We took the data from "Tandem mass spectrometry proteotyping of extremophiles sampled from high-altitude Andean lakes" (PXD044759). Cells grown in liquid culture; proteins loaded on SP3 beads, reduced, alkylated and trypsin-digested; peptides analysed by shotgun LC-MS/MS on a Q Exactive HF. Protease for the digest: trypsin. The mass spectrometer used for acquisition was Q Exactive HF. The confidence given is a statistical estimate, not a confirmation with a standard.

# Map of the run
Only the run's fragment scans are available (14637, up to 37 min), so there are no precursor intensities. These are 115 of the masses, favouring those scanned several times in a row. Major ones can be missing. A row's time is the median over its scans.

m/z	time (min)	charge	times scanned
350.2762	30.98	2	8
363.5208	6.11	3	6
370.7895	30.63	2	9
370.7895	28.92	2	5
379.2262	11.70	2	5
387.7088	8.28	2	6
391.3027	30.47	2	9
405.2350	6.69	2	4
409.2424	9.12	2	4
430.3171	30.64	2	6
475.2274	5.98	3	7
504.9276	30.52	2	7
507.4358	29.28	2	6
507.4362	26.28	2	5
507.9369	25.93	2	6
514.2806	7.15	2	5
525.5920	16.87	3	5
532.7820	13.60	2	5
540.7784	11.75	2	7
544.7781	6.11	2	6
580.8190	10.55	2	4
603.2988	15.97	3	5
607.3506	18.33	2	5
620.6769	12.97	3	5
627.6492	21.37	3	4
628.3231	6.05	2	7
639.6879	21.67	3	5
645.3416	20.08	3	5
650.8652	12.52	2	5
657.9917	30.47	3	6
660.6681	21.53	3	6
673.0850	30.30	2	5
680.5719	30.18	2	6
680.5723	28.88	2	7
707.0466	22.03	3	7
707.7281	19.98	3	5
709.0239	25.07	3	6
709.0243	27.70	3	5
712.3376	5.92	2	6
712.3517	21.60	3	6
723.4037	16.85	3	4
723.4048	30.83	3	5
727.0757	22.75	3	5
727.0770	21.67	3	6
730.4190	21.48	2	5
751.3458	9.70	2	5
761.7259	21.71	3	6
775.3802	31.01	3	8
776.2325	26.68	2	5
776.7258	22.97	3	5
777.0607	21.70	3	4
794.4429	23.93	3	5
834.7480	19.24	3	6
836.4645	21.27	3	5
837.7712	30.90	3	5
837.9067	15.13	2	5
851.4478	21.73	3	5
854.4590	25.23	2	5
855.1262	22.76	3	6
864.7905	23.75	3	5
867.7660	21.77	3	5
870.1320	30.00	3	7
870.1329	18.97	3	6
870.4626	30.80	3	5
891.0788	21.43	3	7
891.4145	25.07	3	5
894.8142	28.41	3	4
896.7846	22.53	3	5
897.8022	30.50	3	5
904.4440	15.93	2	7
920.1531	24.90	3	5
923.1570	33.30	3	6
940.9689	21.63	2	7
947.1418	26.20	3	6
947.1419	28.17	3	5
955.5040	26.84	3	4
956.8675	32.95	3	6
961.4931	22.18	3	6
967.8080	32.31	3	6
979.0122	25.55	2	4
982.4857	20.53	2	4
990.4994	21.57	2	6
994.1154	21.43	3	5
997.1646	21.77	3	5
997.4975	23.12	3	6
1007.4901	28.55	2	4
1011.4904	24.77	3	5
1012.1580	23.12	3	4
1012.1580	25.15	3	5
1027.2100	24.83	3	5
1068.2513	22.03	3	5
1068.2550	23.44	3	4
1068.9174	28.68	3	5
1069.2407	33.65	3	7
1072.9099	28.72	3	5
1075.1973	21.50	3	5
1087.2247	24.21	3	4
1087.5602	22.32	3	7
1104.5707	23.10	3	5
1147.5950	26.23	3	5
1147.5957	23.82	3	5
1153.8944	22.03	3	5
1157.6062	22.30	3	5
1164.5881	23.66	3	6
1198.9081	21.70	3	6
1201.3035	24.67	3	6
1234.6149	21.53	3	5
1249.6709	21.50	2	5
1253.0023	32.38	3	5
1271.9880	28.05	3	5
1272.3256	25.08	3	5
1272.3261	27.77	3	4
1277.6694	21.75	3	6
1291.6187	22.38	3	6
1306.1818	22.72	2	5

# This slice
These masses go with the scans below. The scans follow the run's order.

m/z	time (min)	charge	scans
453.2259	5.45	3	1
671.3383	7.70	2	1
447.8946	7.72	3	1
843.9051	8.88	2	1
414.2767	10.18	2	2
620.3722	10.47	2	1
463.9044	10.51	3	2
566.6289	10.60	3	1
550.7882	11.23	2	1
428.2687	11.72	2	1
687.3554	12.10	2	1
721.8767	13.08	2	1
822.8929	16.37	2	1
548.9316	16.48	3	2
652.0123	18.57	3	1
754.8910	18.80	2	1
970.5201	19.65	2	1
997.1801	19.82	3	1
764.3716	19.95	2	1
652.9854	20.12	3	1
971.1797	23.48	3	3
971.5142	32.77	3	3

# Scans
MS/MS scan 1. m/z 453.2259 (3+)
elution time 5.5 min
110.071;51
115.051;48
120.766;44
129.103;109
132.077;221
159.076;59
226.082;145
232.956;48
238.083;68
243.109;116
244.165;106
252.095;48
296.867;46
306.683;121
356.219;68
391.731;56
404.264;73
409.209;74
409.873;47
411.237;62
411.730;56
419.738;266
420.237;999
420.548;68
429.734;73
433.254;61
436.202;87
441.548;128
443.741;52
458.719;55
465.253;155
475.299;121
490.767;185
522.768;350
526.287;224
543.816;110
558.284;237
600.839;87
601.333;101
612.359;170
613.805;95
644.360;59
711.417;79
Best match: NQADAM[+15.9949]VHATRK
Confidence: 0.99
Runners-up: none
Assignments:
110.071;51 imm. H
115.051;48 none
120.766;44 none
129.103;109 y(1)-H2O
132.077;221 none
159.076;59 none
226.082;145 b(2)-NH3
232.956;48 none
238.083;68 none
243.109;116 b(2)
244.165;106 none
252.095;48 none
296.867;46 none
306.683;121 y(5)++
356.219;68 y(6)++
391.731;56 none
404.264;73 y(3)
409.209;74 none
409.873;47 none
411.237;62 none
411.730;56 none
419.738;266 none
420.237;999 none
420.548;68 none
429.734;73 y(7)++
433.254;61 y(8)-CH4SO++
436.202;87 none
441.548;128 none
443.741;52 none
458.719;55 none
465.253;155 y(8)++
475.299;121 y(4)
490.767;185 y(9)-CH4SO++
522.768;350 y(9)++
526.287;224 y(10)-CH4SO++
543.816;110 none
558.284;237 y(10)++
600.839;87 none
601.333;101 none
612.359;170 y(5)
613.805;95 y(11)-NH3++
644.360;59 none
711.417;79 y(6)

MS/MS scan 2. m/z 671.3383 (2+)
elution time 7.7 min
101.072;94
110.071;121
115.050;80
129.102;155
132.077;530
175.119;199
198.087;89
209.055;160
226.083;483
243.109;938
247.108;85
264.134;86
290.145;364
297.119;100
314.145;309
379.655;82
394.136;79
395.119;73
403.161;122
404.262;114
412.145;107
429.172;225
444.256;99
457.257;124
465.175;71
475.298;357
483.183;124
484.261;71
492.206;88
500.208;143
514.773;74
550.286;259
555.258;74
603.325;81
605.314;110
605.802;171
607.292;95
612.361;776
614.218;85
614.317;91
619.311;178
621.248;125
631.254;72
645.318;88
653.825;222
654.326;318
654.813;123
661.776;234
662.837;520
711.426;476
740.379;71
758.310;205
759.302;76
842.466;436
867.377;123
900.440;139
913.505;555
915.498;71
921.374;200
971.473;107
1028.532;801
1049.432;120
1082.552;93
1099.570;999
Against scan 1, this peptide measures about 15.99 Da lighter. The peaks in common include scan 1's b(2), y(3), y(4), y(5) and y(6). Moved by the same mass, divided by the ion's charge: that scan's y(8)++ to 457.257, y(9)++ to 514.773, y(10)++ to 550.286.
Best match: NQADAMVHATRK
Confidence: 0.99
Runners-up: none
Assignments:
101.072;94 imm. Q
110.071;121 imm. H
115.050;80 none
129.102;155 y(1)-H2O
132.077;530 none
175.119;199 none
198.087;89 none
209.055;160 none
226.083;483 b(2)-NH3
243.109;938 b(2)
247.108;85 none
264.134;86 none
290.145;364 none
297.119;100 b(3)-NH3
314.145;309 b(3)
379.655;82 none
394.136;79 none
395.119;73 none
403.161;122 none
404.262;114 y(3)
412.145;107 b(4)-NH3
429.172;225 b(4)
444.256;99 none
457.257;124 y(8)++
465.175;71 none
475.298;357 y(4)
483.183;124 b(5)-NH3
484.261;71 none
492.206;88 none
500.208;143 b(5)
514.773;74 y(9)++
550.286;259 y(10)++
555.258;74 none
603.325;81 none
605.314;110 y(11)-H2O++
605.802;171 y(11)-NH3++
607.292;95 none
612.361;776 y(5)
614.218;85 b(6)-NH3
614.317;91 y(11)++
619.311;178 none
621.248;125 none
631.254;72 b(6)
645.318;88 none
653.825;222 none
654.326;318 none
654.813;123 none
661.776;234 none
662.837;520 none
711.426;476 y(6)
740.379;71 none
758.310;205 none
759.302;76 none
842.466;436 y(7)
867.377;123 b(8)
900.440;139 none
913.505;555 y(8)
915.498;71 none
921.374;200 none
971.473;107 none
1028.532;801 y(9)
1049.432;120 none
1082.552;93 y(10)-NH3
1099.570;999 y(10)

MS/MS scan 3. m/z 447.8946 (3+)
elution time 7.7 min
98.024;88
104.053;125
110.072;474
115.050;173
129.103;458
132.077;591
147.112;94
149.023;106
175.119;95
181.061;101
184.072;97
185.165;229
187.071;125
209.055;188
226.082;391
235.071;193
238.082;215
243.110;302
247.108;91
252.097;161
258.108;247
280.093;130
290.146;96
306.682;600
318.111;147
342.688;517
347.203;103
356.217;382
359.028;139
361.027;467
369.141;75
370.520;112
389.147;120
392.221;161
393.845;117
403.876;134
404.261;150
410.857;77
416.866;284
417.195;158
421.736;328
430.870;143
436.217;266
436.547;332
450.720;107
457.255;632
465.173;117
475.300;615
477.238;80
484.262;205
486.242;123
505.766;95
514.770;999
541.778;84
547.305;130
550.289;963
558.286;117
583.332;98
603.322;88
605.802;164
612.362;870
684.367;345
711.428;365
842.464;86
The same neutral mass as scan 2, in a different charge state and at about the same time. Recurring here: scan 2's y(3), y(4), y(5), y(6), y(7), y(8)++, y(9)++ and y(10)++.
Best match: NQADAMVHATRK
Confidence: 0.99
Runners-up: none
Assignments:
98.024;88 none
104.053;125 imm. M
110.072;474 imm. H
115.050;173 none
129.103;458 y(1)-H2O
132.077;591 none
147.112;94 y(1)
149.023;106 none
175.119;95 none
181.061;101 none
184.072;97 none
185.165;229 none
187.071;125 internal AD
209.055;188 none
226.082;391 b(2)-NH3
235.071;193 none
238.082;215 none
243.110;302 b(2)
247.108;91 none
252.097;161 none
258.108;247 internal ADA
280.093;130 none
290.146;96 none
306.682;600 y(5)++
318.111;147 internal DAM
342.688;517 none
347.203;103 none
356.217;382 y(6)++
359.028;139 none
361.027;467 none
369.141;75 none
370.520;112 none
389.147;120 internal ADAM
392.221;161 none
393.845;117 none
403.876;134 none
404.261;150 y(3)
410.857;77 none
416.866;284 none
417.195;158 none
421.736;328 y(7)++
430.870;143 none
436.217;266 none
436.547;332 none
450.720;107 none
457.255;632 y(8)++
465.173;117 none
475.300;615 y(4)
477.238;80 none
484.262;205 none
486.242;123 none
505.766;95 y(9)-H2O++
514.770;999 y(9)++
541.778;84 y(10)-NH3++
547.305;130 none
550.289;963 y(10)++
558.286;117 none
583.332;98 none
603.322;88 none
605.802;164 y(11)-NH3++
612.362;870 y(5)
684.367;345 none
711.428;365 y(6)
842.464;86 y(7)

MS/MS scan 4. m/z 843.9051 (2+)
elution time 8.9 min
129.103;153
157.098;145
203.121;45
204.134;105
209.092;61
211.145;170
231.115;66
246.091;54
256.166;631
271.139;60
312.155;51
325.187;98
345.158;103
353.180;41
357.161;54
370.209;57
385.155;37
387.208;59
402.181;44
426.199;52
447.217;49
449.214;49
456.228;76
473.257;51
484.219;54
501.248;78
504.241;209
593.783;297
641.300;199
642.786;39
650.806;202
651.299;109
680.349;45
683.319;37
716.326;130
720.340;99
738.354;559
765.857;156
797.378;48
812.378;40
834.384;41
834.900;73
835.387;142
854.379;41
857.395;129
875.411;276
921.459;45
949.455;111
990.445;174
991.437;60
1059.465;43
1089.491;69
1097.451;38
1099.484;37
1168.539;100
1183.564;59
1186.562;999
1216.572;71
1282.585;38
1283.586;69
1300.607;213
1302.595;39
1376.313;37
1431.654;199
Best match: GVVMNPVDHPHGGGEGK
Confidence: 0.99
Runners-up: none
Assignments:
129.103;153 a(2)
157.098;145 b(2)
203.121;45 internal VM-CO
204.134;105 y(2)
209.092;61 none
211.145;170 none
231.115;66 internal VM
246.091;54 internal MN
256.166;631 b(3)
271.139;60 none
312.155;51 internal PVD
325.187;98 none
345.158;103 internal VMN
353.180;41 none
357.161;54 none
370.209;57 none
385.155;37 none
387.208;59 b(4)
402.181;44 none
426.199;52 internal NPVD
447.217;49 y(5)
449.214;49 internal PVDH
456.228;76 none
473.257;51 a(5)
484.219;54 b(5)-NH3
501.248;78 b(5)
504.241;209 y(6)
593.783;297 y(12)++
641.300;199 y(7)
642.786;39 none
650.806;202 y(13)++
651.299;109 none
680.349;45 b(7)-NH3
683.319;37 none
716.326;130 y(14)++
720.340;99 y(8)-H2O
738.354;559 y(8)
765.857;156 y(15)++
797.378;48 none
812.378;40 none
834.384;41 none
834.900;73 p-H2O++
835.387;142 p-NH3++
854.379;41 none
857.395;129 y(9)-H2O
875.411;276 y(9)
921.459;45 a(9)
949.455;111 b(9)
990.445;174 y(10)
991.437;60 none
1059.465;43 none
1089.491;69 none
1097.451;38 none
1099.484;37 none
1168.539;100 y(12)-H2O
1183.564;59 b(11)
1186.562;999 y(12)
1216.572;71 none
1282.585;38 y(13)-H2O
1283.586;69 y(13)-NH3
1300.607;213 y(13)
1302.595;39 none
1376.313;37 none
1431.654;199 y(14)

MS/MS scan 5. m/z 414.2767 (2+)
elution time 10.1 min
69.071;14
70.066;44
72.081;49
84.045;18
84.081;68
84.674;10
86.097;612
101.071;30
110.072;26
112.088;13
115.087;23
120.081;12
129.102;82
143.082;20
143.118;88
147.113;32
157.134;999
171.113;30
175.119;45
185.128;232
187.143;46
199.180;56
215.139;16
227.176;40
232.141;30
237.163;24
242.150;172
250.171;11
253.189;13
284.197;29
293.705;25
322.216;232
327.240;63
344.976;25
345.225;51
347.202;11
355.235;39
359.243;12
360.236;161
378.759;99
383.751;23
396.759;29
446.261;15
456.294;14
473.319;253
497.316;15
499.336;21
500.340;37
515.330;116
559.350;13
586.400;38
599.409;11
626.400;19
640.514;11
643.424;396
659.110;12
Best match: AIGLIGRK
Confidence: 0.85
Runners-up: none
Assignments:
69.071;14 none
70.066;44 none
72.081;49 none
84.045;18 none
84.081;68 imm. K-NH3
84.674;10 none
86.097;612 imm. L/I
101.071;30 none
110.072;26 none
112.088;13 imm. R-NH3
115.087;23 none
120.081;12 none
129.102;82 y(1)-H2O
143.082;20 none
143.118;88 internal IG-CO
147.113;32 y(1)
157.134;999 a(2)
171.113;30 internal IG
175.119;45 none
185.128;232 b(2)
187.143;46 none
199.180;56 internal LI-CO
215.139;16 none
227.176;40 internal LI
232.141;30 none
237.163;24 y(4)++
242.150;172 b(3)
250.171;11 none
253.189;13 none
284.197;29 internal IGL
293.705;25 y(5)++
322.216;232 y(6)++
327.240;63 a(4)
344.976;25 none
345.225;51 none
347.202;11 none
355.235;39 b(4)
359.243;12 none
360.236;161 y(3)
378.759;99 y(7)++
383.751;23 none
396.759;29 none
446.261;15 none
456.294;14 y(4)-NH3
473.319;253 y(4)
497.316;15 none
499.336;21 none
500.340;37 none
515.330;116 none
559.350;13 none
586.400;38 y(5)
599.409;11 none
626.400;19 y(6)-NH3
640.514;11 none
643.424;396 y(6)
659.110;12 none

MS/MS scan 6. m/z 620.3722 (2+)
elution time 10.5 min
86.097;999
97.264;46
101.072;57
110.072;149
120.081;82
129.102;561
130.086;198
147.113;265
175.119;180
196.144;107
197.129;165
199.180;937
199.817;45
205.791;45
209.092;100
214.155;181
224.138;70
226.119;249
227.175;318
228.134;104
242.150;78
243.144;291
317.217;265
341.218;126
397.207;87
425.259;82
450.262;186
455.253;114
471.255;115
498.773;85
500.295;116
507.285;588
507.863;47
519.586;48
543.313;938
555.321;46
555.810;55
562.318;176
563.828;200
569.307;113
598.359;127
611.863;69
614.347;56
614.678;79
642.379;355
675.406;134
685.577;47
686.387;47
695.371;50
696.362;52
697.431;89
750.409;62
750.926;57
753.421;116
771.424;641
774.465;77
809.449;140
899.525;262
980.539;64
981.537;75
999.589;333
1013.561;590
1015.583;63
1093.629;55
Best match: IINKEVPEGLK
Confidence: 0.99
Runners-up: none
Assignments:
86.097;999 imm. L/I
97.264;46 none
101.072;57 none
110.072;149 none
120.081;82 none
129.102;561 y(1)-H2O
130.086;198 y(1)-NH3
147.113;265 y(1)
175.119;180 none
196.144;107 none
197.129;165 internal VP
199.180;937 a(2)
199.817;45 none
205.791;45 none
209.092;100 none
214.155;181 none
224.138;70 none
226.119;249 none
227.175;318 b(2)
228.134;104 internal IN
242.150;78 none
243.144;291 internal NK
317.217;265 y(3)
341.218;126 b(3)
397.207;87 internal PEGL
425.259;82 none
450.262;186 y(8)++
455.253;114 none
471.255;115 internal NKEV
498.773;85 y(9)-NH3++
500.295;116 none
507.285;588 y(9)++
507.863;47 none
519.586;48 none
543.313;938 y(5)
555.321;46 none
555.810;55 none
562.318;176 none
563.828;200 y(10)++
569.307;113 none
598.359;127 b(5)
611.863;69 none
614.347;56 none
614.678;79 none
642.379;355 y(6)
675.406;134 none
685.577;47 none
686.387;47 none
695.371;50 none
696.362;52 none
697.431;89 b(6)
750.409;62 none
750.926;57 none
753.421;116 y(7)-H2O
771.424;641 y(7)
774.465;77 none
809.449;140 none
899.525;262 y(8)
980.539;64 b(9)
981.537;75 b(9) iso1
999.589;333 none
1013.561;590 y(9)
1015.583;63 none
1093.629;55 b(10)

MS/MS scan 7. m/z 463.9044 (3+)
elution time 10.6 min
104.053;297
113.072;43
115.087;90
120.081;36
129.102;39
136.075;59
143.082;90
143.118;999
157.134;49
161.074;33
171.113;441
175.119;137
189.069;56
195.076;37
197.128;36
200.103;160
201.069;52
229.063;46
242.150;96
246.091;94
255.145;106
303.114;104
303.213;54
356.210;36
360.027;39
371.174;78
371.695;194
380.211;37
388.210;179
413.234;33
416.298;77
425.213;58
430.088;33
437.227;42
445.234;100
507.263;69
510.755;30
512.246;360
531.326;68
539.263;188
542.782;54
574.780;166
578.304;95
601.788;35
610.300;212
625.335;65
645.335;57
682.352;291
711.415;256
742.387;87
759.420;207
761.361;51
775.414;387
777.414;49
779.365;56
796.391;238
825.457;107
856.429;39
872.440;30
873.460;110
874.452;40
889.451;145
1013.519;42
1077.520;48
Best match: AVAAGMNPM[+15.9949]DLKR
Confidence: 0.85
Runners-up: AVAAGM[+15.9949]NPMDLKR, 0.10
Assignments, assuming the first:
104.053;297 imm. M
113.072;43 none
115.087;90 internal AA-CO
120.081;36 none
129.102;39 none
136.075;59 none
143.082;90 internal AA
143.118;999 a(2)
157.134;49 none
161.074;33 internal GM-CO
171.113;441 b(2)
175.119;137 y(1)
189.069;56 internal GM
195.076;37 none
197.128;36 none
200.103;160 internal AAG
201.069;52 none
229.063;46 none
242.150;96 b(3)
246.091;94 internal MN
255.145;106 none
303.114;104 internal GMN
303.213;54 y(2)
356.210;36 y(6)-CH4SO++
360.027;39 none
371.174;78 none
371.695;194 none
380.211;37 none
388.210;179 y(6)++
413.234;33 y(7)-CH4SO++
416.298;77 y(3)
425.213;58 none
430.088;33 none
437.227;42 none
445.234;100 y(7)++
507.263;69 y(9)-CH4SO++
510.755;30 y(8)++
512.246;360 none
531.326;68 y(4)
539.263;188 y(9)++
542.782;54 y(10)-CH4SO++
574.780;166 y(10)++
578.304;95 y(11)-CH4SO++
601.788;35 y(11)-NH3++
610.300;212 y(11)++
625.335;65 none
645.335;57 none
682.352;291 none
711.415;256 y(6)-CH4SO
742.387;87 none
759.420;207 none
761.361;51 none
775.414;387 y(6)
777.414;49 none
779.365;56 none
796.391;238 none
825.457;107 y(7)-CH4SO
856.429;39 none
872.440;30 none
873.460;110 none
874.452;40 none
889.451;145 y(7)
1013.519;42 y(9)-CH4SO
1077.520;48 y(9)

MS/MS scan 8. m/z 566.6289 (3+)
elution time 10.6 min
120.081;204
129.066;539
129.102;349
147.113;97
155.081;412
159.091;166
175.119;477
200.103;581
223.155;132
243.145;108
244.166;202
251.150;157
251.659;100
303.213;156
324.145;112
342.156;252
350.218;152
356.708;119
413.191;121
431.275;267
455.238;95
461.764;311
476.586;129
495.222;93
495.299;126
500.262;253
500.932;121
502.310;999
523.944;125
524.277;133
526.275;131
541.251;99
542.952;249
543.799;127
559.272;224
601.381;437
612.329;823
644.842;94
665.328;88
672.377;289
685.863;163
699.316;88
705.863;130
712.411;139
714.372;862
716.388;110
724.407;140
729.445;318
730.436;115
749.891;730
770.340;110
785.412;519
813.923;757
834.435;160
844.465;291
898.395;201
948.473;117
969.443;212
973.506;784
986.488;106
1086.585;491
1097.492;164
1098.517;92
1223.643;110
Best match: AGAAGFHIEDQVAQKR
Confidence: 0.99
Runners-up: none
Assignments:
120.081;204 imm. F
129.066;539 b(2)
129.102;349 none
147.113;97 none
155.081;412 none
159.091;166 none
175.119;477 y(1)
200.103;581 b(3)
223.155;132 internal HI-CO
243.145;108 y(4)-NH3++
244.166;202 none
251.150;157 internal HI
251.659;100 y(4)++
303.213;156 y(2)
324.145;112 none
342.156;252 internal GFH
350.218;152 none
356.708;119 y(6)-NH3++
413.191;121 internal AGFH
431.275;267 y(3)
455.238;95 internal GFHI
461.764;311 none
476.586;129 none
495.222;93 internal HIED
495.299;126 none
500.262;253 y(13)+++
500.932;121 none
502.310;999 y(4)
523.944;125 y(14)+++
524.277;133 y(14)+++ iso1
526.275;131 none
541.251;99 none
542.952;249 y(15)+++
543.799;127 y(9)++
559.272;224 none
601.381;437 y(5)
612.329;823 y(10)++
644.842;94 none
665.328;88 none
672.377;289 none
685.863;163 y(11)++
699.316;88 none
705.863;130 y(12)-NH3++
712.411;139 y(6)-NH3
714.372;862 y(12)++
716.388;110 none
724.407;140 none
729.445;318 none
730.436;115 none
749.891;730 y(13)++
770.340;110 none
785.412;519 y(14)++
813.923;757 y(15)++
834.435;160 none
844.465;291 y(7)
898.395;201 none
948.473;117 none
969.443;212 b(10)
973.506;784 y(8)
986.488;106 none
1086.585;491 y(9)
1097.492;164 b(11)
1098.517;92 none
1223.643;110 y(10)

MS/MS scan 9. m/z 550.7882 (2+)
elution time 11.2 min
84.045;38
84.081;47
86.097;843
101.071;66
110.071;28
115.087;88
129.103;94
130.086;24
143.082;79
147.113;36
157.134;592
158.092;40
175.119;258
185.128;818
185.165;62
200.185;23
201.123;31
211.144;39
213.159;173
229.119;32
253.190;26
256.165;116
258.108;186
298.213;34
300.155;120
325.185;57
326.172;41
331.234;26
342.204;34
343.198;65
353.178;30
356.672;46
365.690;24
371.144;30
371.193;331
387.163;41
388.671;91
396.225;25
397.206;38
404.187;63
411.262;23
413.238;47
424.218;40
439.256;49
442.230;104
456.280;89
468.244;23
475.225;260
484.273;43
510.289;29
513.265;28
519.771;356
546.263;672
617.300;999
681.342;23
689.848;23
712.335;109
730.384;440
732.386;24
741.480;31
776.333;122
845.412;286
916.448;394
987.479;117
Best match: LAADLAAANDR
Confidence: 0.99
Runners-up: none
Assignments:
84.045;38 none
84.081;47 none
86.097;843 imm. L/I
101.071;66 none
110.071;28 none
115.087;88 internal AA-CO
129.103;94 none
130.086;24 none
143.082;79 internal AA
147.113;36 none
157.134;592 a(2)
158.092;40 y(1)-NH3
175.119;258 y(1)
185.128;818 b(2)
185.165;62 none
200.185;23 none
201.123;31 internal DL-CO
211.144;39 none
213.159;173 none
229.119;32 internal DL
253.190;26 none
256.165;116 b(3)
258.108;186 internal AAD
298.213;34 none
300.155;120 internal ADL
325.185;57 none
326.172;41 none
331.234;26 none
342.204;34 none
343.198;65 a(4)
353.178;30 b(4)-H2O
356.672;46 none
365.690;24 none
371.144;30 none
371.193;331 b(4)
387.163;41 y(3)-NH3
388.671;91 none
396.225;25 none
397.206;38 none
404.187;63 y(3)
411.262;23 none
413.238;47 none
424.218;40 none
439.256;49 none
442.230;104 none
456.280;89 a(5)
468.244;23 none
475.225;260 y(4)
484.273;43 b(5)
510.289;29 none
513.265;28 none
519.771;356 none
546.263;672 y(5)
617.300;999 y(6)
681.342;23 none
689.848;23 none
712.335;109 none
730.384;440 y(7)
732.386;24 none
741.480;31 none
776.333;122 none
845.412;286 y(8)
916.448;394 y(9)
987.479;117 y(10)

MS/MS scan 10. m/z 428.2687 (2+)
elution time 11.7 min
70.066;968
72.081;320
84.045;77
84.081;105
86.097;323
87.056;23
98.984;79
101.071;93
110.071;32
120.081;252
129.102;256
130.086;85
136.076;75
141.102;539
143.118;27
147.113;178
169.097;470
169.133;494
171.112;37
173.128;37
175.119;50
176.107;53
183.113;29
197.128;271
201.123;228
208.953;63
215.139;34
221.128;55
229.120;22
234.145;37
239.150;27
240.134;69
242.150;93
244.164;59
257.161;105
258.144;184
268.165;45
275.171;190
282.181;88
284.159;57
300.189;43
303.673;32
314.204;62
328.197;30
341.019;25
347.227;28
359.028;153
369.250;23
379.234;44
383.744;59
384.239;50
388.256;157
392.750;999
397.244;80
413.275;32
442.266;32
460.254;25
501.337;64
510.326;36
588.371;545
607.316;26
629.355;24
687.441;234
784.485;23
Best match: APVSIIQK
Confidence: 0.99
Runners-up: none
Assignments:
70.066;968 imm. P
72.081;320 imm. V
84.045;77 imm. Q-NH3
84.081;105 imm. K-NH3
86.097;323 imm. L/I
87.056;23 none
98.984;79 none
101.071;93 imm. Q
110.071;32 none
120.081;252 none
129.102;256 y(1)-H2O
130.086;85 y(1)-NH3
136.076;75 none
141.102;539 a(2)
143.118;27 none
147.113;178 y(1)
169.097;470 b(2)
169.133;494 internal PV-CO
171.112;37 none
173.128;37 internal SI-CO
175.119;50 none
176.107;53 none
183.113;29 internal SI-H2O
197.128;271 internal PV
201.123;228 internal SI
208.953;63 none
215.139;34 none
221.128;55 none
229.120;22 none
234.145;37 none
239.150;27 none
240.134;69 none
242.150;93 internal IQ
244.164;59 none
257.161;105 y(2)-H2O
258.144;184 y(2)-NH3
268.165;45 b(3)
275.171;190 y(2)
282.181;88 none
284.159;57 internal PVS
300.189;43 none
303.673;32 none
314.204;62 none
328.197;30 none
341.019;25 none
347.227;28 none
359.028;153 none
369.250;23 none
379.234;44 none
383.744;59 y(7)-H2O++
384.239;50 y(7)-NH3++
388.256;157 y(3)
392.750;999 y(7)++
397.244;80 internal PVSI
413.275;32 internal VSII
442.266;32 internal SIIQ
460.254;25 none
501.337;64 y(4)
510.326;36 internal PVSII
588.371;545 y(5)
607.316;26 none
629.355;24 none
687.441;234 y(6)
784.485;23 y(7)

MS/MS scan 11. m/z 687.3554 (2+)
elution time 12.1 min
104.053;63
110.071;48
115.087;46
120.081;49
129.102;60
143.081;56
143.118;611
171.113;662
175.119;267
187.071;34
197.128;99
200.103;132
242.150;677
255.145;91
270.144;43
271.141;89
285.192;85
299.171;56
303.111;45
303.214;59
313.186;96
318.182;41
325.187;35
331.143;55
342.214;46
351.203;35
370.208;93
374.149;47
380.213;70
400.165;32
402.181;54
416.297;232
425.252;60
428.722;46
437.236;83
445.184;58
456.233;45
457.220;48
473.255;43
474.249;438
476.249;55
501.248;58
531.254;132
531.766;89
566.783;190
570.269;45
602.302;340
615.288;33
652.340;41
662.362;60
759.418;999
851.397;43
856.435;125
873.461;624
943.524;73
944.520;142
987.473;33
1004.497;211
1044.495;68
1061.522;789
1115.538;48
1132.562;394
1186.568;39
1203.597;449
Against scan 7, the neutral mass is about 16.00 Da lighter. The peaks in common include scan 7's b(2), b(3), y(1), y(2) and y(3). Shifted by that mass, divided by the ion's charge: scan 7's y(6) to 759.418, y(6)++ to 380.213, y(7) to 873.461, y(7)++ to 437.236, y(9) to 1061.522.
Best match: AVAAGMNPMDLKR
Confidence: 0.99
Runners-up: none
Assignments:
104.053;63 imm. M
110.071;48 none
115.087;46 internal AA-CO
120.081;49 none
129.102;60 none
143.081;56 internal AA
143.118;611 a(2)
171.113;662 b(2)
175.119;267 y(1)
187.071;34 none
197.128;99 none
200.103;132 internal AAG
242.150;677 b(3)
255.145;91 none
270.144;43 none
271.141;89 none
285.192;85 a(4)
299.171;56 internal VAAG
303.111;45 internal GMN
303.214;59 y(2)
313.186;96 b(4)
318.182;41 none
325.187;35 none
331.143;55 internal AAGM
342.214;46 a(5)
351.203;35 none
370.208;93 b(5)
374.149;47 internal AGMN
380.213;70 y(6)++
400.165;32 internal GMNP
402.181;54 none
416.297;232 y(3)
425.252;60 none
428.722;46 y(7)-NH3++
437.236;83 y(7)++
445.184;58 none
456.233;45 none
457.220;48 none
473.255;43 a(6)
474.249;438 none
476.249;55 none
501.248;58 b(6)
531.254;132 none
531.766;89 none
566.783;190 y(10)++
570.269;45 none
602.302;340 y(11)++
615.288;33 b(7)
652.340;41 none
662.362;60 y(5)
759.418;999 y(6)
851.397;43 none
856.435;125 y(7)-NH3
873.461;624 y(7)
943.524;73 none
944.520;142 none
987.473;33 y(8)-NH3
1004.497;211 y(8)
1044.495;68 y(9)-NH3
1061.522;789 y(9)
1115.538;48 y(10)-NH3
1132.562;394 y(10)
1186.568;39 y(11)-NH3
1203.597;449 y(11)

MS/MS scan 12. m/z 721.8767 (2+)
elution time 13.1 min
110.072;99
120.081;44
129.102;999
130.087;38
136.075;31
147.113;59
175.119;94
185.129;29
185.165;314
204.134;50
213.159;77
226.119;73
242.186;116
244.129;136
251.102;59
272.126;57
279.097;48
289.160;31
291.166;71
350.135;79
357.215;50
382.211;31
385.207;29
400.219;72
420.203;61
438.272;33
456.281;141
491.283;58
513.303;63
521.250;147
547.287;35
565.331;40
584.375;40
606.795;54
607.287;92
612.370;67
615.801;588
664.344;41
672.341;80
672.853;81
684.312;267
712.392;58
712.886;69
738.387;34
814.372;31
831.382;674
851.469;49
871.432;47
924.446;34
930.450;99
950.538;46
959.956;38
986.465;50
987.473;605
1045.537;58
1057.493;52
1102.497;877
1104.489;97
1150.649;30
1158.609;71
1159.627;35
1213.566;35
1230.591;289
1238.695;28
Best match: VLKDGVFFTM[+15.9949]NR
Confidence: 0.99
Runners-up: none
Assignments:
110.072;99 none
120.081;44 imm. F
129.102;999 none
130.087;38 none
136.075;31 none
147.113;59 none
175.119;94 y(1)
185.129;29 none
185.165;314 a(2)
204.134;50 none
213.159;77 b(2)
226.119;73 none
242.186;116 internal LK
244.129;136 internal KD
251.102;59 none
272.126;57 internal DGV
279.097;48 none
289.160;31 y(2)
291.166;71 none
350.135;79 none
357.215;50 internal LKD
382.211;31 none
385.207;29 none
400.219;72 internal KDGV
420.203;61 none
438.272;33 b(4)-H2O
456.281;141 b(4)
491.283;58 none
513.303;63 b(5)
521.250;147 none
547.287;35 none
565.331;40 none
584.375;40 a(6)
606.795;54 y(10)-H2O++
607.287;92 y(10)-NH3++
612.370;67 b(6)
615.801;588 y(10)++
664.344;41 none
672.341;80 y(11)++
672.853;81 none
684.312;267 y(5)
712.392;58 none
712.886;69 none
738.387;34 none
814.372;31 none
831.382;674 y(6)
851.469;49 none
871.432;47 none
924.446;34 none
930.450;99 y(7)
950.538;46 none
959.956;38 none
986.465;50 none
987.473;605 y(8)
1045.537;58 none
1057.493;52 none
1102.497;877 y(9)
1104.489;97 none
1150.649;30 none
1158.609;71 none
1159.627;35 none
1213.566;35 y(10)-NH3
1230.591;289 y(10)
1238.695;28 none

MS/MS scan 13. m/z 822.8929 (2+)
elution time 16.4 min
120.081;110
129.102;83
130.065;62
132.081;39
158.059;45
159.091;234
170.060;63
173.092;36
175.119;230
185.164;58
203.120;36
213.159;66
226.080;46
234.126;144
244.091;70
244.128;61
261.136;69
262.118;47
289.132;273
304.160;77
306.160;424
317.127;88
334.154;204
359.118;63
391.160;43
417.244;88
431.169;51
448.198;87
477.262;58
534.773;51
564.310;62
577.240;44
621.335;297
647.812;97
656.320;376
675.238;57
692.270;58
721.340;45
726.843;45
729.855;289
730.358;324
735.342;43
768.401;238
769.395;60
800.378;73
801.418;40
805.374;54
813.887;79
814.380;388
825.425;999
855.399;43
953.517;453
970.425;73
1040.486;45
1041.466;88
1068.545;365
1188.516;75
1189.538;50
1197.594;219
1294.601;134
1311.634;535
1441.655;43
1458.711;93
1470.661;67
Best match: WFNEDKGFGFIER
Confidence: 0.99
Runners-up: none
Assignments:
120.081;110 imm. F
129.102;83 none
130.065;62 none
132.081;39 none
158.059;45 none
159.091;234 imm. W
170.060;63 none
173.092;36 none
175.119;230 y(1)
185.164;58 none
203.120;36 none
213.159;66 none
226.080;46 internal NE-H2O
234.126;144 none
244.091;70 internal NE
244.128;61 internal DK
261.136;69 none
262.118;47 internal FN
289.132;273 none
304.160;77 y(2)
306.160;424 a(2)
317.127;88 none
334.154;204 b(2)
359.118;63 internal NED
391.160;43 internal FNE
417.244;88 y(3)
431.169;51 b(3)-NH3
448.198;87 b(3)
477.262;58 y(8)++
534.773;51 y(9)++
564.310;62 y(4)
577.240;44 b(4)
621.335;297 y(5)
647.812;97 y(11)-NH3++
656.320;376 y(11)++
675.238;57 b(5)-NH3
692.270;58 b(5)
721.340;45 y(12)-NH3++
726.843;45 b(12)-H2O++
729.855;289 y(12)++
730.358;324 y(12)++ iso1
735.342;43 none
768.401;238 y(6)
769.395;60 none
800.378;73 none
801.418;40 none
805.374;54 none
813.887;79 p-H2O++
814.380;388 p-NH3++
825.425;999 y(7)
855.399;43 none
953.517;453 y(8)
970.425;73 none
1040.486;45 none
1041.466;88 none
1068.545;365 y(9)
1188.516;75 none
1189.538;50 none
1197.594;219 y(10)
1294.601;134 y(11)-NH3
1311.634;535 y(11)
1441.655;43 y(12)-NH3
1458.711;93 y(12)
1470.661;67 b(12)

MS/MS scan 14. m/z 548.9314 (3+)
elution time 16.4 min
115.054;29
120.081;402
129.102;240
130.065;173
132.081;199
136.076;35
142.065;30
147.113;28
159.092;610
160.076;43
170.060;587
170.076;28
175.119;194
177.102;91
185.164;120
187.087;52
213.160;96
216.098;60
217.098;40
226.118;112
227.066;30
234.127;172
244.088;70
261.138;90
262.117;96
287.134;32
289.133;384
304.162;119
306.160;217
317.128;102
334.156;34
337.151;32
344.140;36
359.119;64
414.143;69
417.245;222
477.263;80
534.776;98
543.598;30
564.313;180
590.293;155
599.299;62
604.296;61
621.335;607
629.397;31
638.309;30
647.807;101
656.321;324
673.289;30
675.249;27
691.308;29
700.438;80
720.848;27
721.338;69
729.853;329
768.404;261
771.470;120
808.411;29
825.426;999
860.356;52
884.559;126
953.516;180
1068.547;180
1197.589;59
The same neutral mass as scan 13, in a different charge state and at about the same time. Recurring here: that scan's y(7), y(8), y(8)++, y(9), y(9)++, y(10), y(11)++ and y(12)++.
Best match: WFNEDKGFGFIER
Confidence: 0.99
Runners-up: none
Assignments:
115.054;29 none
120.081;402 imm. F
129.102;240 none
130.065;173 none
132.081;199 none
136.076;35 none
142.065;30 none
147.113;28 none
159.092;610 imm. W
160.076;43 none
170.060;587 none
170.076;28 none
175.119;194 y(1)
177.102;91 none
185.164;120 none
187.087;52 none
213.160;96 none
216.098;60 none
217.098;40 none
226.118;112 none
227.066;30 none
234.127;172 none
244.088;70 none
261.138;90 none
262.117;96 internal FN
287.134;32 y(2)-NH3
289.133;384 none
304.162;119 y(2)
306.160;217 a(2)
317.128;102 none
334.156;34 b(2)
337.151;32 none
344.140;36 none
359.119;64 internal NED
414.143;69 none
417.245;222 y(3)
477.263;80 y(8)++
534.776;98 y(9)++
543.598;30 none
564.313;180 y(4)
590.293;155 y(10)-H2O++
599.299;62 y(10)++
604.296;61 none
621.335;607 y(5)
629.397;31 none
638.309;30 none
647.807;101 y(11)-NH3++
656.321;324 y(11)++
673.289;30 none
675.249;27 none
691.308;29 none
700.438;80 none
720.848;27 y(12)-H2O++
721.338;69 y(12)-NH3++
729.853;329 y(12)++
768.404;261 y(6)
771.470;120 none
808.411;29 none
825.426;999 y(7)
860.356;52 b(7)-NH3
884.559;126 none
953.516;180 y(8)
1068.547;180 y(9)
1197.589;59 y(10)

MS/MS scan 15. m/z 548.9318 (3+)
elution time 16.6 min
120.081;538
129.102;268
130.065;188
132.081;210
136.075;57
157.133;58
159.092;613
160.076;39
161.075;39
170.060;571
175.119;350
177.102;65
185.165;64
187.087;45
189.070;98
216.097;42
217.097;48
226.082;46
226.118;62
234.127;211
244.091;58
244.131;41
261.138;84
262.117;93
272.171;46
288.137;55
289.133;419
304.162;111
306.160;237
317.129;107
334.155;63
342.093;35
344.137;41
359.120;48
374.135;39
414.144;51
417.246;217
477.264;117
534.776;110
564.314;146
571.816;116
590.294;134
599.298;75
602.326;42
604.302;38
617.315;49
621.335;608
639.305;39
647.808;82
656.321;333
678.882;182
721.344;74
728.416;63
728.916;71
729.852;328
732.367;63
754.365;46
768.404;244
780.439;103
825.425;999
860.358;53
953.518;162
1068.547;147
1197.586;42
The same precursor as scan 14 and at about the same time. The peaks in common include that scan's y(8), y(8)++, y(9), y(9)++, y(10), y(10)++, y(11)++ and y(12)++.
Best match: WFNEDKGFGFIER
Confidence: 0.99
Runners-up: none
Assignments:
120.081;538 imm. F
129.102;268 none
130.065;188 none
132.081;210 none
136.075;57 none
157.133;58 none
159.092;613 imm. W
160.076;39 none
161.075;39 none
170.060;571 none
175.119;350 y(1)
177.102;65 none
185.165;64 none
187.087;45 none
189.070;98 none
216.097;42 internal NE-CO
217.097;48 none
226.082;46 internal NE-H2O
226.118;62 none
234.127;211 none
244.091;58 internal NE
244.131;41 internal DK
261.138;84 none
262.117;93 internal FN
272.171;46 none
288.137;55 none
289.133;419 none
304.162;111 y(2)
306.160;237 a(2)
317.129;107 none
334.155;63 b(2)
342.093;35 none
344.137;41 none
359.120;48 internal NED
374.135;39 none
414.144;51 none
417.246;217 y(3)
477.264;117 y(8)++
534.776;110 y(9)++
564.314;146 y(4)
571.816;116 none
590.294;134 y(10)-H2O++
599.298;75 y(10)++
602.326;42 none
604.302;38 none
617.315;49 none
621.335;608 y(5)
639.305;39 none
647.808;82 y(11)-NH3++
656.321;333 y(11)++
678.882;182 none
721.344;74 y(12)-NH3++
728.416;63 none
728.916;71 none
729.852;328 y(12)++
732.367;63 none
754.365;46 none
768.404;244 y(6)
780.439;103 none
825.425;999 y(7)
860.358;53 b(7)-NH3
953.518;162 y(8)
1068.547;147 y(9)
1197.586;42 y(10)

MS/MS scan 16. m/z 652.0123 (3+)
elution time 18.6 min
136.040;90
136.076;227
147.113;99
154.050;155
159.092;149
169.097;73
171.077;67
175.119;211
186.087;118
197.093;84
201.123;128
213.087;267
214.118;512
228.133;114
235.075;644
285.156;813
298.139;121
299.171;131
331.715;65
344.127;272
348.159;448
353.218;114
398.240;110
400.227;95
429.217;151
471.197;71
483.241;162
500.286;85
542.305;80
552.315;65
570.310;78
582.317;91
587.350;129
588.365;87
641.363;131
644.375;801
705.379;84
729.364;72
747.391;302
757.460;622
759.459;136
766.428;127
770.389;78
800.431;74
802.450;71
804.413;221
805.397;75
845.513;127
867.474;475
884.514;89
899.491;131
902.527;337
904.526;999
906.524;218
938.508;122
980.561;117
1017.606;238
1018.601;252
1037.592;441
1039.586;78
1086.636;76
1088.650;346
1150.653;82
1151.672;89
Best match: SM[+15.9949]IIPDMIGLTIAVHNGR
Confidence: 0.99
Runners-up: none
Assignments:
136.040;90 none
136.076;227 none
147.113;99 none
154.050;155 none
159.092;149 none
169.097;73 none
171.077;67 b(2)-CH4SO
175.119;211 y(1)
186.087;118 none
197.093;84 none
201.123;128 none
213.087;267 none
214.118;512 none
228.133;114 none
235.075;644 b(2)
285.156;813 none
298.139;121 none
299.171;131 none
331.715;65 none
344.127;272 internal PDM
348.159;448 b(3)
353.218;114 none
398.240;110 none
400.227;95 none
429.217;151 none
471.197;71 none
483.241;162 y(4)
500.286;85 none
542.305;80 none
552.315;65 none
570.310;78 none
582.317;91 y(5)
587.350;129 none
588.365;87 none
641.363;131 y(12)++
644.375;801 none
705.379;84 none
729.364;72 none
747.391;302 y(14)++
757.460;622 none
759.459;136 none
766.428;127 y(7)
770.389;78 none
800.431;74 none
802.450;71 none
804.413;221 none
805.397;75 none
845.513;127 none
867.474;475 y(8)
884.514;89 none
899.491;131 none
902.527;337 none
904.526;999 none
906.524;218 none
938.508;122 none
980.561;117 y(9)
1017.606;238 none
1018.601;252 none
1037.592;441 y(10)
1039.586;78 none
1086.636;76 none
1088.650;346 none
1150.653;82 y(11)
1151.672;89 none

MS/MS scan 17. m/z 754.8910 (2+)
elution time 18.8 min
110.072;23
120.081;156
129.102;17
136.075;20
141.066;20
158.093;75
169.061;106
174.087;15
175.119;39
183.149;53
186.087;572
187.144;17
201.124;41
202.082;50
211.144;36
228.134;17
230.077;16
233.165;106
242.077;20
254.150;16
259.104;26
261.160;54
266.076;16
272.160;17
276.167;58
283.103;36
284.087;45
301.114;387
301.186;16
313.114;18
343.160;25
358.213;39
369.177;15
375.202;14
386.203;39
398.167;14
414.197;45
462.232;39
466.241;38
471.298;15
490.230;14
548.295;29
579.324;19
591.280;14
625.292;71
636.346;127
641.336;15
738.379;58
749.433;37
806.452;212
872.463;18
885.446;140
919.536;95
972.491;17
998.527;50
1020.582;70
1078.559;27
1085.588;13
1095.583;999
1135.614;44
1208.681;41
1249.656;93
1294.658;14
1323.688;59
Best match: NADIPIFLYGETR
Confidence: 0.99
Runners-up: none
Assignments:
110.072;23 none
120.081;156 imm. F
129.102;17 none
136.075;20 imm. Y
141.066;20 none
158.093;75 a(2)
169.061;106 b(2)-NH3
174.087;15 none
175.119;39 y(1)
183.149;53 internal IP-CO
186.087;572 b(2)
187.144;17 none
201.124;41 none
202.082;50 none
211.144;36 internal IP
228.134;17 none
230.077;16 none
233.165;106 internal IF-CO
242.077;20 none
254.150;16 none
259.104;26 none
261.160;54 internal IF
266.076;16 none
272.160;17 none
276.167;58 y(2)
283.103;36 b(3)-H2O
284.087;45 b(3)-NH3
301.114;387 b(3)
301.186;16 none
313.114;18 none
343.160;25 none
358.213;39 internal PIF
369.177;15 none
375.202;14 none
386.203;39 a(4)
398.167;14 none
414.197;45 b(4)
462.232;39 y(4)
466.241;38 none
471.298;15 internal IPIF
490.230;14 none
548.295;29 y(9)++
579.324;19 none
591.280;14 none
625.292;71 y(5)
636.346;127 none
641.336;15 none
738.379;58 y(6)
749.433;37 none
806.452;212 none
872.463;18 none
885.446;140 y(7)
919.536;95 none
972.491;17 none
998.527;50 y(8)
1020.582;70 none
1078.559;27 y(9)-NH3
1085.588;13 none
1095.583;999 y(9)
1135.614;44 none
1208.681;41 none
1249.656;93 none
1294.658;14 none
1323.688;59 y(11)

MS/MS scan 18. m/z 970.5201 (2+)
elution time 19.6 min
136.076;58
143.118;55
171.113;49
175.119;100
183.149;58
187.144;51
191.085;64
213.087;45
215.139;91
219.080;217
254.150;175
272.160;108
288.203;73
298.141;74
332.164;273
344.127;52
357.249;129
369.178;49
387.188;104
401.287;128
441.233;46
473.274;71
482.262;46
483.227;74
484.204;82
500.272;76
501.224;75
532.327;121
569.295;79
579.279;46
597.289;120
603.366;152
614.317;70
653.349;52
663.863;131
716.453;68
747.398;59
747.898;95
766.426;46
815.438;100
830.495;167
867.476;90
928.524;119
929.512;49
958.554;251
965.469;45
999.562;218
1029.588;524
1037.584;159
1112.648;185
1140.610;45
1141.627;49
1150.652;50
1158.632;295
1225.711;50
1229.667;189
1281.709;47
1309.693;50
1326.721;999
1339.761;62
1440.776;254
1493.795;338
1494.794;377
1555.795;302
Best match: SMIIPDMIGLTIAVHNGR isolated at M+2
Confidence: 0.99
Runners-up: none
Assignments:
136.076;58 none
143.118;55 none
171.113;49 none
175.119;100 y(1)
183.149;58 none
187.144;51 none
191.085;64 a(2)
213.087;45 none
215.139;91 none
219.080;217 b(2)
254.150;175 none
272.160;108 none
288.203;73 none
298.141;74 none
332.164;273 b(3)
344.127;52 none
357.249;129 none
369.178;49 none
387.188;104 none
401.287;128 none
441.233;46 none
473.274;71 none
482.262;46 none
483.227;74 none
484.204;82 none
500.272;76 none
501.224;75 none
532.327;121 none
569.295;79 none
579.279;46 none
597.289;120 none
603.366;152 none
614.317;70 none
653.349;52 y(6)
663.863;131 none
716.453;68 none
747.398;59 y(14)++
747.898;95 y(14)++ iso1
766.426;46 y(7)
815.438;100 none
830.495;167 none
867.476;90 y(8)
928.524;119 none
929.512;49 none
958.554;251 none
965.469;45 none
999.562;218 none
1029.588;524 none
1037.584;159 y(10)
1112.648;185 none
1140.610;45 none
1141.627;49 none
1150.652;50 none
1158.632;295 none
1225.711;50 none
1229.667;189 none
1281.709;47 y(12)
1309.693;50 none
1326.721;999 none
1339.761;62 none
1440.776;254 none
1493.795;338 y(14)
1494.794;377 y(14) iso1
1555.795;302 none

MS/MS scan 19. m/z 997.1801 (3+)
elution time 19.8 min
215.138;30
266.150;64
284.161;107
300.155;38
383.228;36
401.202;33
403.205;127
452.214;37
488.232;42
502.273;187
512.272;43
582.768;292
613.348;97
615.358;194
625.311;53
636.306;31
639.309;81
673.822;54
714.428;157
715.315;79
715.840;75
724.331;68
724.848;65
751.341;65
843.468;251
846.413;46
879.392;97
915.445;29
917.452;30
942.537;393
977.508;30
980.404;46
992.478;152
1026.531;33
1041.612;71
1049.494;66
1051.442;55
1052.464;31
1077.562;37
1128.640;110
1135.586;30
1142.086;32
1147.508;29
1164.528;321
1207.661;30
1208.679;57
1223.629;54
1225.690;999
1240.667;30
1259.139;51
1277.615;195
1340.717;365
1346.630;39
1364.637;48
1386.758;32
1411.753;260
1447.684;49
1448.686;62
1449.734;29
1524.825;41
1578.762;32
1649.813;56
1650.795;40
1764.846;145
Best match: IAANEHDQLGDISTLADPSVVDILVNNR
Confidence: 0.99
Runners-up: none
Assignments:
215.138;30 internal TL
266.150;64 internal PSV-H2O
284.161;107 internal PSV
300.155;38 internal LAD
383.228;36 internal PSVV
401.202;33 internal TLAD
403.205;127 y(3)
452.214;37 none
488.232;42 b(9)-NH3++
502.273;187 y(4)
512.272;43 none
582.768;292 b(11)++
613.348;97 y(11)++
615.358;194 y(5)
625.311;53 none
636.306;31 b(6)
639.309;81 b(12)++
673.822;54 b(13)-H2O++
714.428;157 none
715.315;79 none
715.840;75 none
724.331;68 none
724.848;65 none
751.341;65 b(7)
843.468;251 y(7)
846.413;46 none
879.392;97 b(8)
915.445;29 none
917.452;30 none
942.537;393 y(8)
977.508;30 none
980.404;46 none
992.478;152 b(9)
1026.531;33 none
1041.612;71 y(9)
1049.494;66 b(10)
1051.442;55 none
1052.464;31 none
1077.562;37 none
1128.640;110 y(10)
1135.586;30 none
1142.086;32 none
1147.508;29 b(11)-NH3
1164.528;321 b(11)
1207.661;30 none
1208.679;57 none
1223.629;54 none
1225.690;999 y(11)
1240.667;30 none
1259.139;51 none
1277.615;195 b(12)
1340.717;365 y(12)
1346.630;39 b(13)-H2O
1364.637;48 b(13)
1386.758;32 none
1411.753;260 y(13)
1447.684;49 b(14)-H2O
1448.686;62 b(14)-H2O iso1
1449.734;29 none
1524.825;41 y(14)
1578.762;32 b(15)
1649.813;56 b(16)
1650.795;40 none
1764.846;145 b(17)

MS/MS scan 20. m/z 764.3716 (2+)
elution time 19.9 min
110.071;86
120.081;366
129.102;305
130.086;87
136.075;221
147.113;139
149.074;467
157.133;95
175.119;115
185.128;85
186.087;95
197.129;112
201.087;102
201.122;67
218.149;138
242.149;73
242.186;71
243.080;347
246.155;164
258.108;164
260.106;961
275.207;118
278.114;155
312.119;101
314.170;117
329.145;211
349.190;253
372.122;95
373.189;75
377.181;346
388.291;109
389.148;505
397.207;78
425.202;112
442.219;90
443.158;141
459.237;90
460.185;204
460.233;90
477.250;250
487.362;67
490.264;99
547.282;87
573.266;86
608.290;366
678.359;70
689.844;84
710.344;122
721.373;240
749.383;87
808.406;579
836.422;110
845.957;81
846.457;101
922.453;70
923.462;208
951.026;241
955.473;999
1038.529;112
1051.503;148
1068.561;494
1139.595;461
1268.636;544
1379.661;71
Best match: MQEALFSLMQMAK
Confidence: 0.99
Runners-up: none
Assignments:
110.071;86 none
120.081;366 imm. F
129.102;305 y(1)-H2O
130.086;87 y(1)-NH3
136.075;221 none
147.113;139 y(1)
149.074;467 none
157.133;95 internal AL-CO
175.119;115 none
185.128;85 internal AL
186.087;95 none
197.129;112 none
201.087;102 internal EA
201.122;67 y(2)-NH3
218.149;138 y(2)
242.149;73 none
242.186;71 none
243.080;347 b(2)-NH3
246.155;164 none
258.108;164 internal QE
260.106;961 b(2)
275.207;118 none
278.114;155 none
312.119;101 none
314.170;117 internal EAL
329.145;211 internal QEA
349.190;253 y(3)
372.122;95 b(3)-NH3
373.189;75 internal LMQ
377.181;346 none
388.291;109 none
389.148;505 b(3)
397.207;78 none
425.202;112 none
442.219;90 none
443.158;141 b(4)-NH3
459.237;90 y(4)-H2O
460.185;204 b(4)
460.233;90 none
477.250;250 y(4)
487.362;67 none
490.264;99 none
547.282;87 none
573.266;86 b(5)
608.290;366 y(5)
678.359;70 none
689.844;84 y(12)-H2O++
710.344;122 none
721.373;240 y(6)
749.383;87 none
808.406;579 y(7)
836.422;110 none
845.957;81 none
846.457;101 none
922.453;70 none
923.462;208 none
951.026;241 none
955.473;999 y(8)
1038.529;112 none
1051.503;148 b(9)
1068.561;494 y(9)
1139.595;461 y(10)
1268.636;544 y(11)
1379.661;71 y(12)-NH3

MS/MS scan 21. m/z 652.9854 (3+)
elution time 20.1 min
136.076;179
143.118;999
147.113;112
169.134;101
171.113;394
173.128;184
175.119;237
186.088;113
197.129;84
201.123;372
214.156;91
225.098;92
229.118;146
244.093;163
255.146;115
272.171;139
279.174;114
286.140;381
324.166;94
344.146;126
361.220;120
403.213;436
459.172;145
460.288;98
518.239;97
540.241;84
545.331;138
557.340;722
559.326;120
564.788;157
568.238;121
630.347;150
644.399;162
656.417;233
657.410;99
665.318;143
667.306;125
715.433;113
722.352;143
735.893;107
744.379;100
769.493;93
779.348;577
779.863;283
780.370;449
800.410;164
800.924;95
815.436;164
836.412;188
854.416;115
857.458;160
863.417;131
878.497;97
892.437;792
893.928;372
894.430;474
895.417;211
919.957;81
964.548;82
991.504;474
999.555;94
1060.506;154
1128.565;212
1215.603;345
Best match: GLDIDDISHVINFDMPR
Confidence: 0.99
Runners-up: none
Assignments:
136.076;179 none
143.118;999 a(2)
147.113;112 none
169.134;101 none
171.113;394 b(2)
173.128;184 internal IS-CO
175.119;237 y(1)
186.088;113 none
197.129;84 none
201.123;372 internal IS
214.156;91 none
225.098;92 internal SH
229.118;146 internal LD
244.093;163 none
255.146;115 y(2)-NH3
272.171;139 y(2)
279.174;114 none
286.140;381 b(3)
324.166;94 internal SHV
344.146;126 internal DID
361.220;120 none
403.213;436 y(3)
459.172;145 internal DIDD
460.288;98 none
518.239;97 y(4)
540.241;84 none
545.331;138 none
557.340;722 none
559.326;120 none
564.788;157 y(9)++
568.238;121 none
630.347;150 none
644.399;162 none
656.417;233 none
657.410;99 none
665.318;143 y(5)
667.306;125 none
715.433;113 none
722.352;143 y(12)++
735.893;107 none
744.379;100 none
769.493;93 none
779.348;577 y(6)
779.863;283 y(13)++
780.370;449 y(13)++ iso1
800.410;164 none
800.924;95 none
815.436;164 none
836.412;188 y(14)++
854.416;115 none
857.458;160 none
863.417;131 none
878.497;97 none
892.437;792 y(7)
893.928;372 y(15)++
894.430;474 y(15)++ iso1
895.417;211 none
919.957;81 none
964.548;82 none
991.504;474 y(8)
999.555;94 none
1060.506;154 none
1128.565;212 y(9)
1215.603;345 y(10)

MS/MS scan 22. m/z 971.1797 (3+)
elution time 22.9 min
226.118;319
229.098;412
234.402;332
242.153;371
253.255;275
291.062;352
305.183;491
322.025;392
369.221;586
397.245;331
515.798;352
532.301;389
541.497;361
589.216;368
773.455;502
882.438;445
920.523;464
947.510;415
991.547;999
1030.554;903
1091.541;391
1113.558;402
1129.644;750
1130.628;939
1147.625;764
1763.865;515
Best match: VHIINLEQTVPMMNDALAFIQQVSAK isolated at M+1
Confidence: 0.60
Runners-up: none
Assignments:
226.118;319 none
229.098;412 internal PM
234.402;332 none
242.153;371 none
253.255;275 none
291.062;352 none
305.183;491 y(3)
322.025;392 none
369.221;586 none
397.245;331 none
515.798;352 b(9)-H2O++
532.301;389 y(5)
541.497;361 none
589.216;368 none
773.455;502 y(7)
882.438;445 y(16)++
920.523;464 y(8)
947.510;415 b(8)
991.547;999 y(9)
1030.554;903 b(9)-H2O
1091.541;391 none
1113.558;402 none
1129.644;750 b(10)-H2O
1130.628;939 b(10)-NH3
1147.625;764 b(10)
1763.865;515 y(16)

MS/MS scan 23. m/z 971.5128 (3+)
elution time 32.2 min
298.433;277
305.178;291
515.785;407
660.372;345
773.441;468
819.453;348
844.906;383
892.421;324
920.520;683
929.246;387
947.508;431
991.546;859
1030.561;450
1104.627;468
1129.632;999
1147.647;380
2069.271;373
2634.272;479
Best match: VHIINLEQTVPMMNDALAFIQQVSAK isolated at M+2
Confidence: 0.75
Runners-up: VHIINLEQTVPMMN[+0.9840]DALAFIQQVSAK isolated at M+1, 0.15
Assignments, assuming the first:
298.433;277 none
305.178;291 y(3)
515.785;407 b(9)-H2O++
660.372;345 y(6)
773.441;468 y(7)
819.453;348 b(7)
844.906;383 none
892.421;324 none
920.520;683 y(8)
929.246;387 none
947.508;431 b(8)
991.546;859 y(9)
1030.561;450 b(9)-H2O
1104.627;468 y(10)
1129.632;999 b(10)-H2O
1147.647;380 b(10)
2069.271;373 none
2634.272;479 none

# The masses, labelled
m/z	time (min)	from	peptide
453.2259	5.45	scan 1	NQADAM[+15.9949]VHATRK
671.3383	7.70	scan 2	NQADAMVHATRK
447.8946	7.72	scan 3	NQADAMVHATRK
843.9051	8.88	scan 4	GVVMNPVDHPHGGGEGK
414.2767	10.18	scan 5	AIGLIGRK
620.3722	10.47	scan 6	IINKEVPEGLK
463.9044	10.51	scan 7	AVAAGMNPM[+15.9949]DLKR (site uncertain)
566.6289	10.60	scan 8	AGAAGFHIEDQVAQKR
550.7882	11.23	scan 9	LAADLAAANDR
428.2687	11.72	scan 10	APVSIIQK
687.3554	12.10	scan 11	AVAAGMNPMDLKR
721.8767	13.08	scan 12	VLKDGVFFTM[+15.9949]NR
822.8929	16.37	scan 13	WFNEDKGFGFIER
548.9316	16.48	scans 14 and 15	WFNEDKGFGFIER
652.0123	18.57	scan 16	SM[+15.9949]IIPDMIGLTIAVHNGR
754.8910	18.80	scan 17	NADIPIFLYGETR
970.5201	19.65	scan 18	SMIIPDMIGLTIAVHNGR isolated at M+2
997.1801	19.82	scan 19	IAANEHDQLGDISTLADPSVVDILVNNR
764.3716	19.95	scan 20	MQEALFSLMQMAK
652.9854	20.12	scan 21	GLDIDDISHVINFDMPR
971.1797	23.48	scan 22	VHIINLEQTVPMMNDALAFIQQVSAK isolated at M+1 (uncertain)
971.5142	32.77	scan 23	VHIINLEQTVPMMNDALAFIQQVSAK isolated at M+2 (uncertain)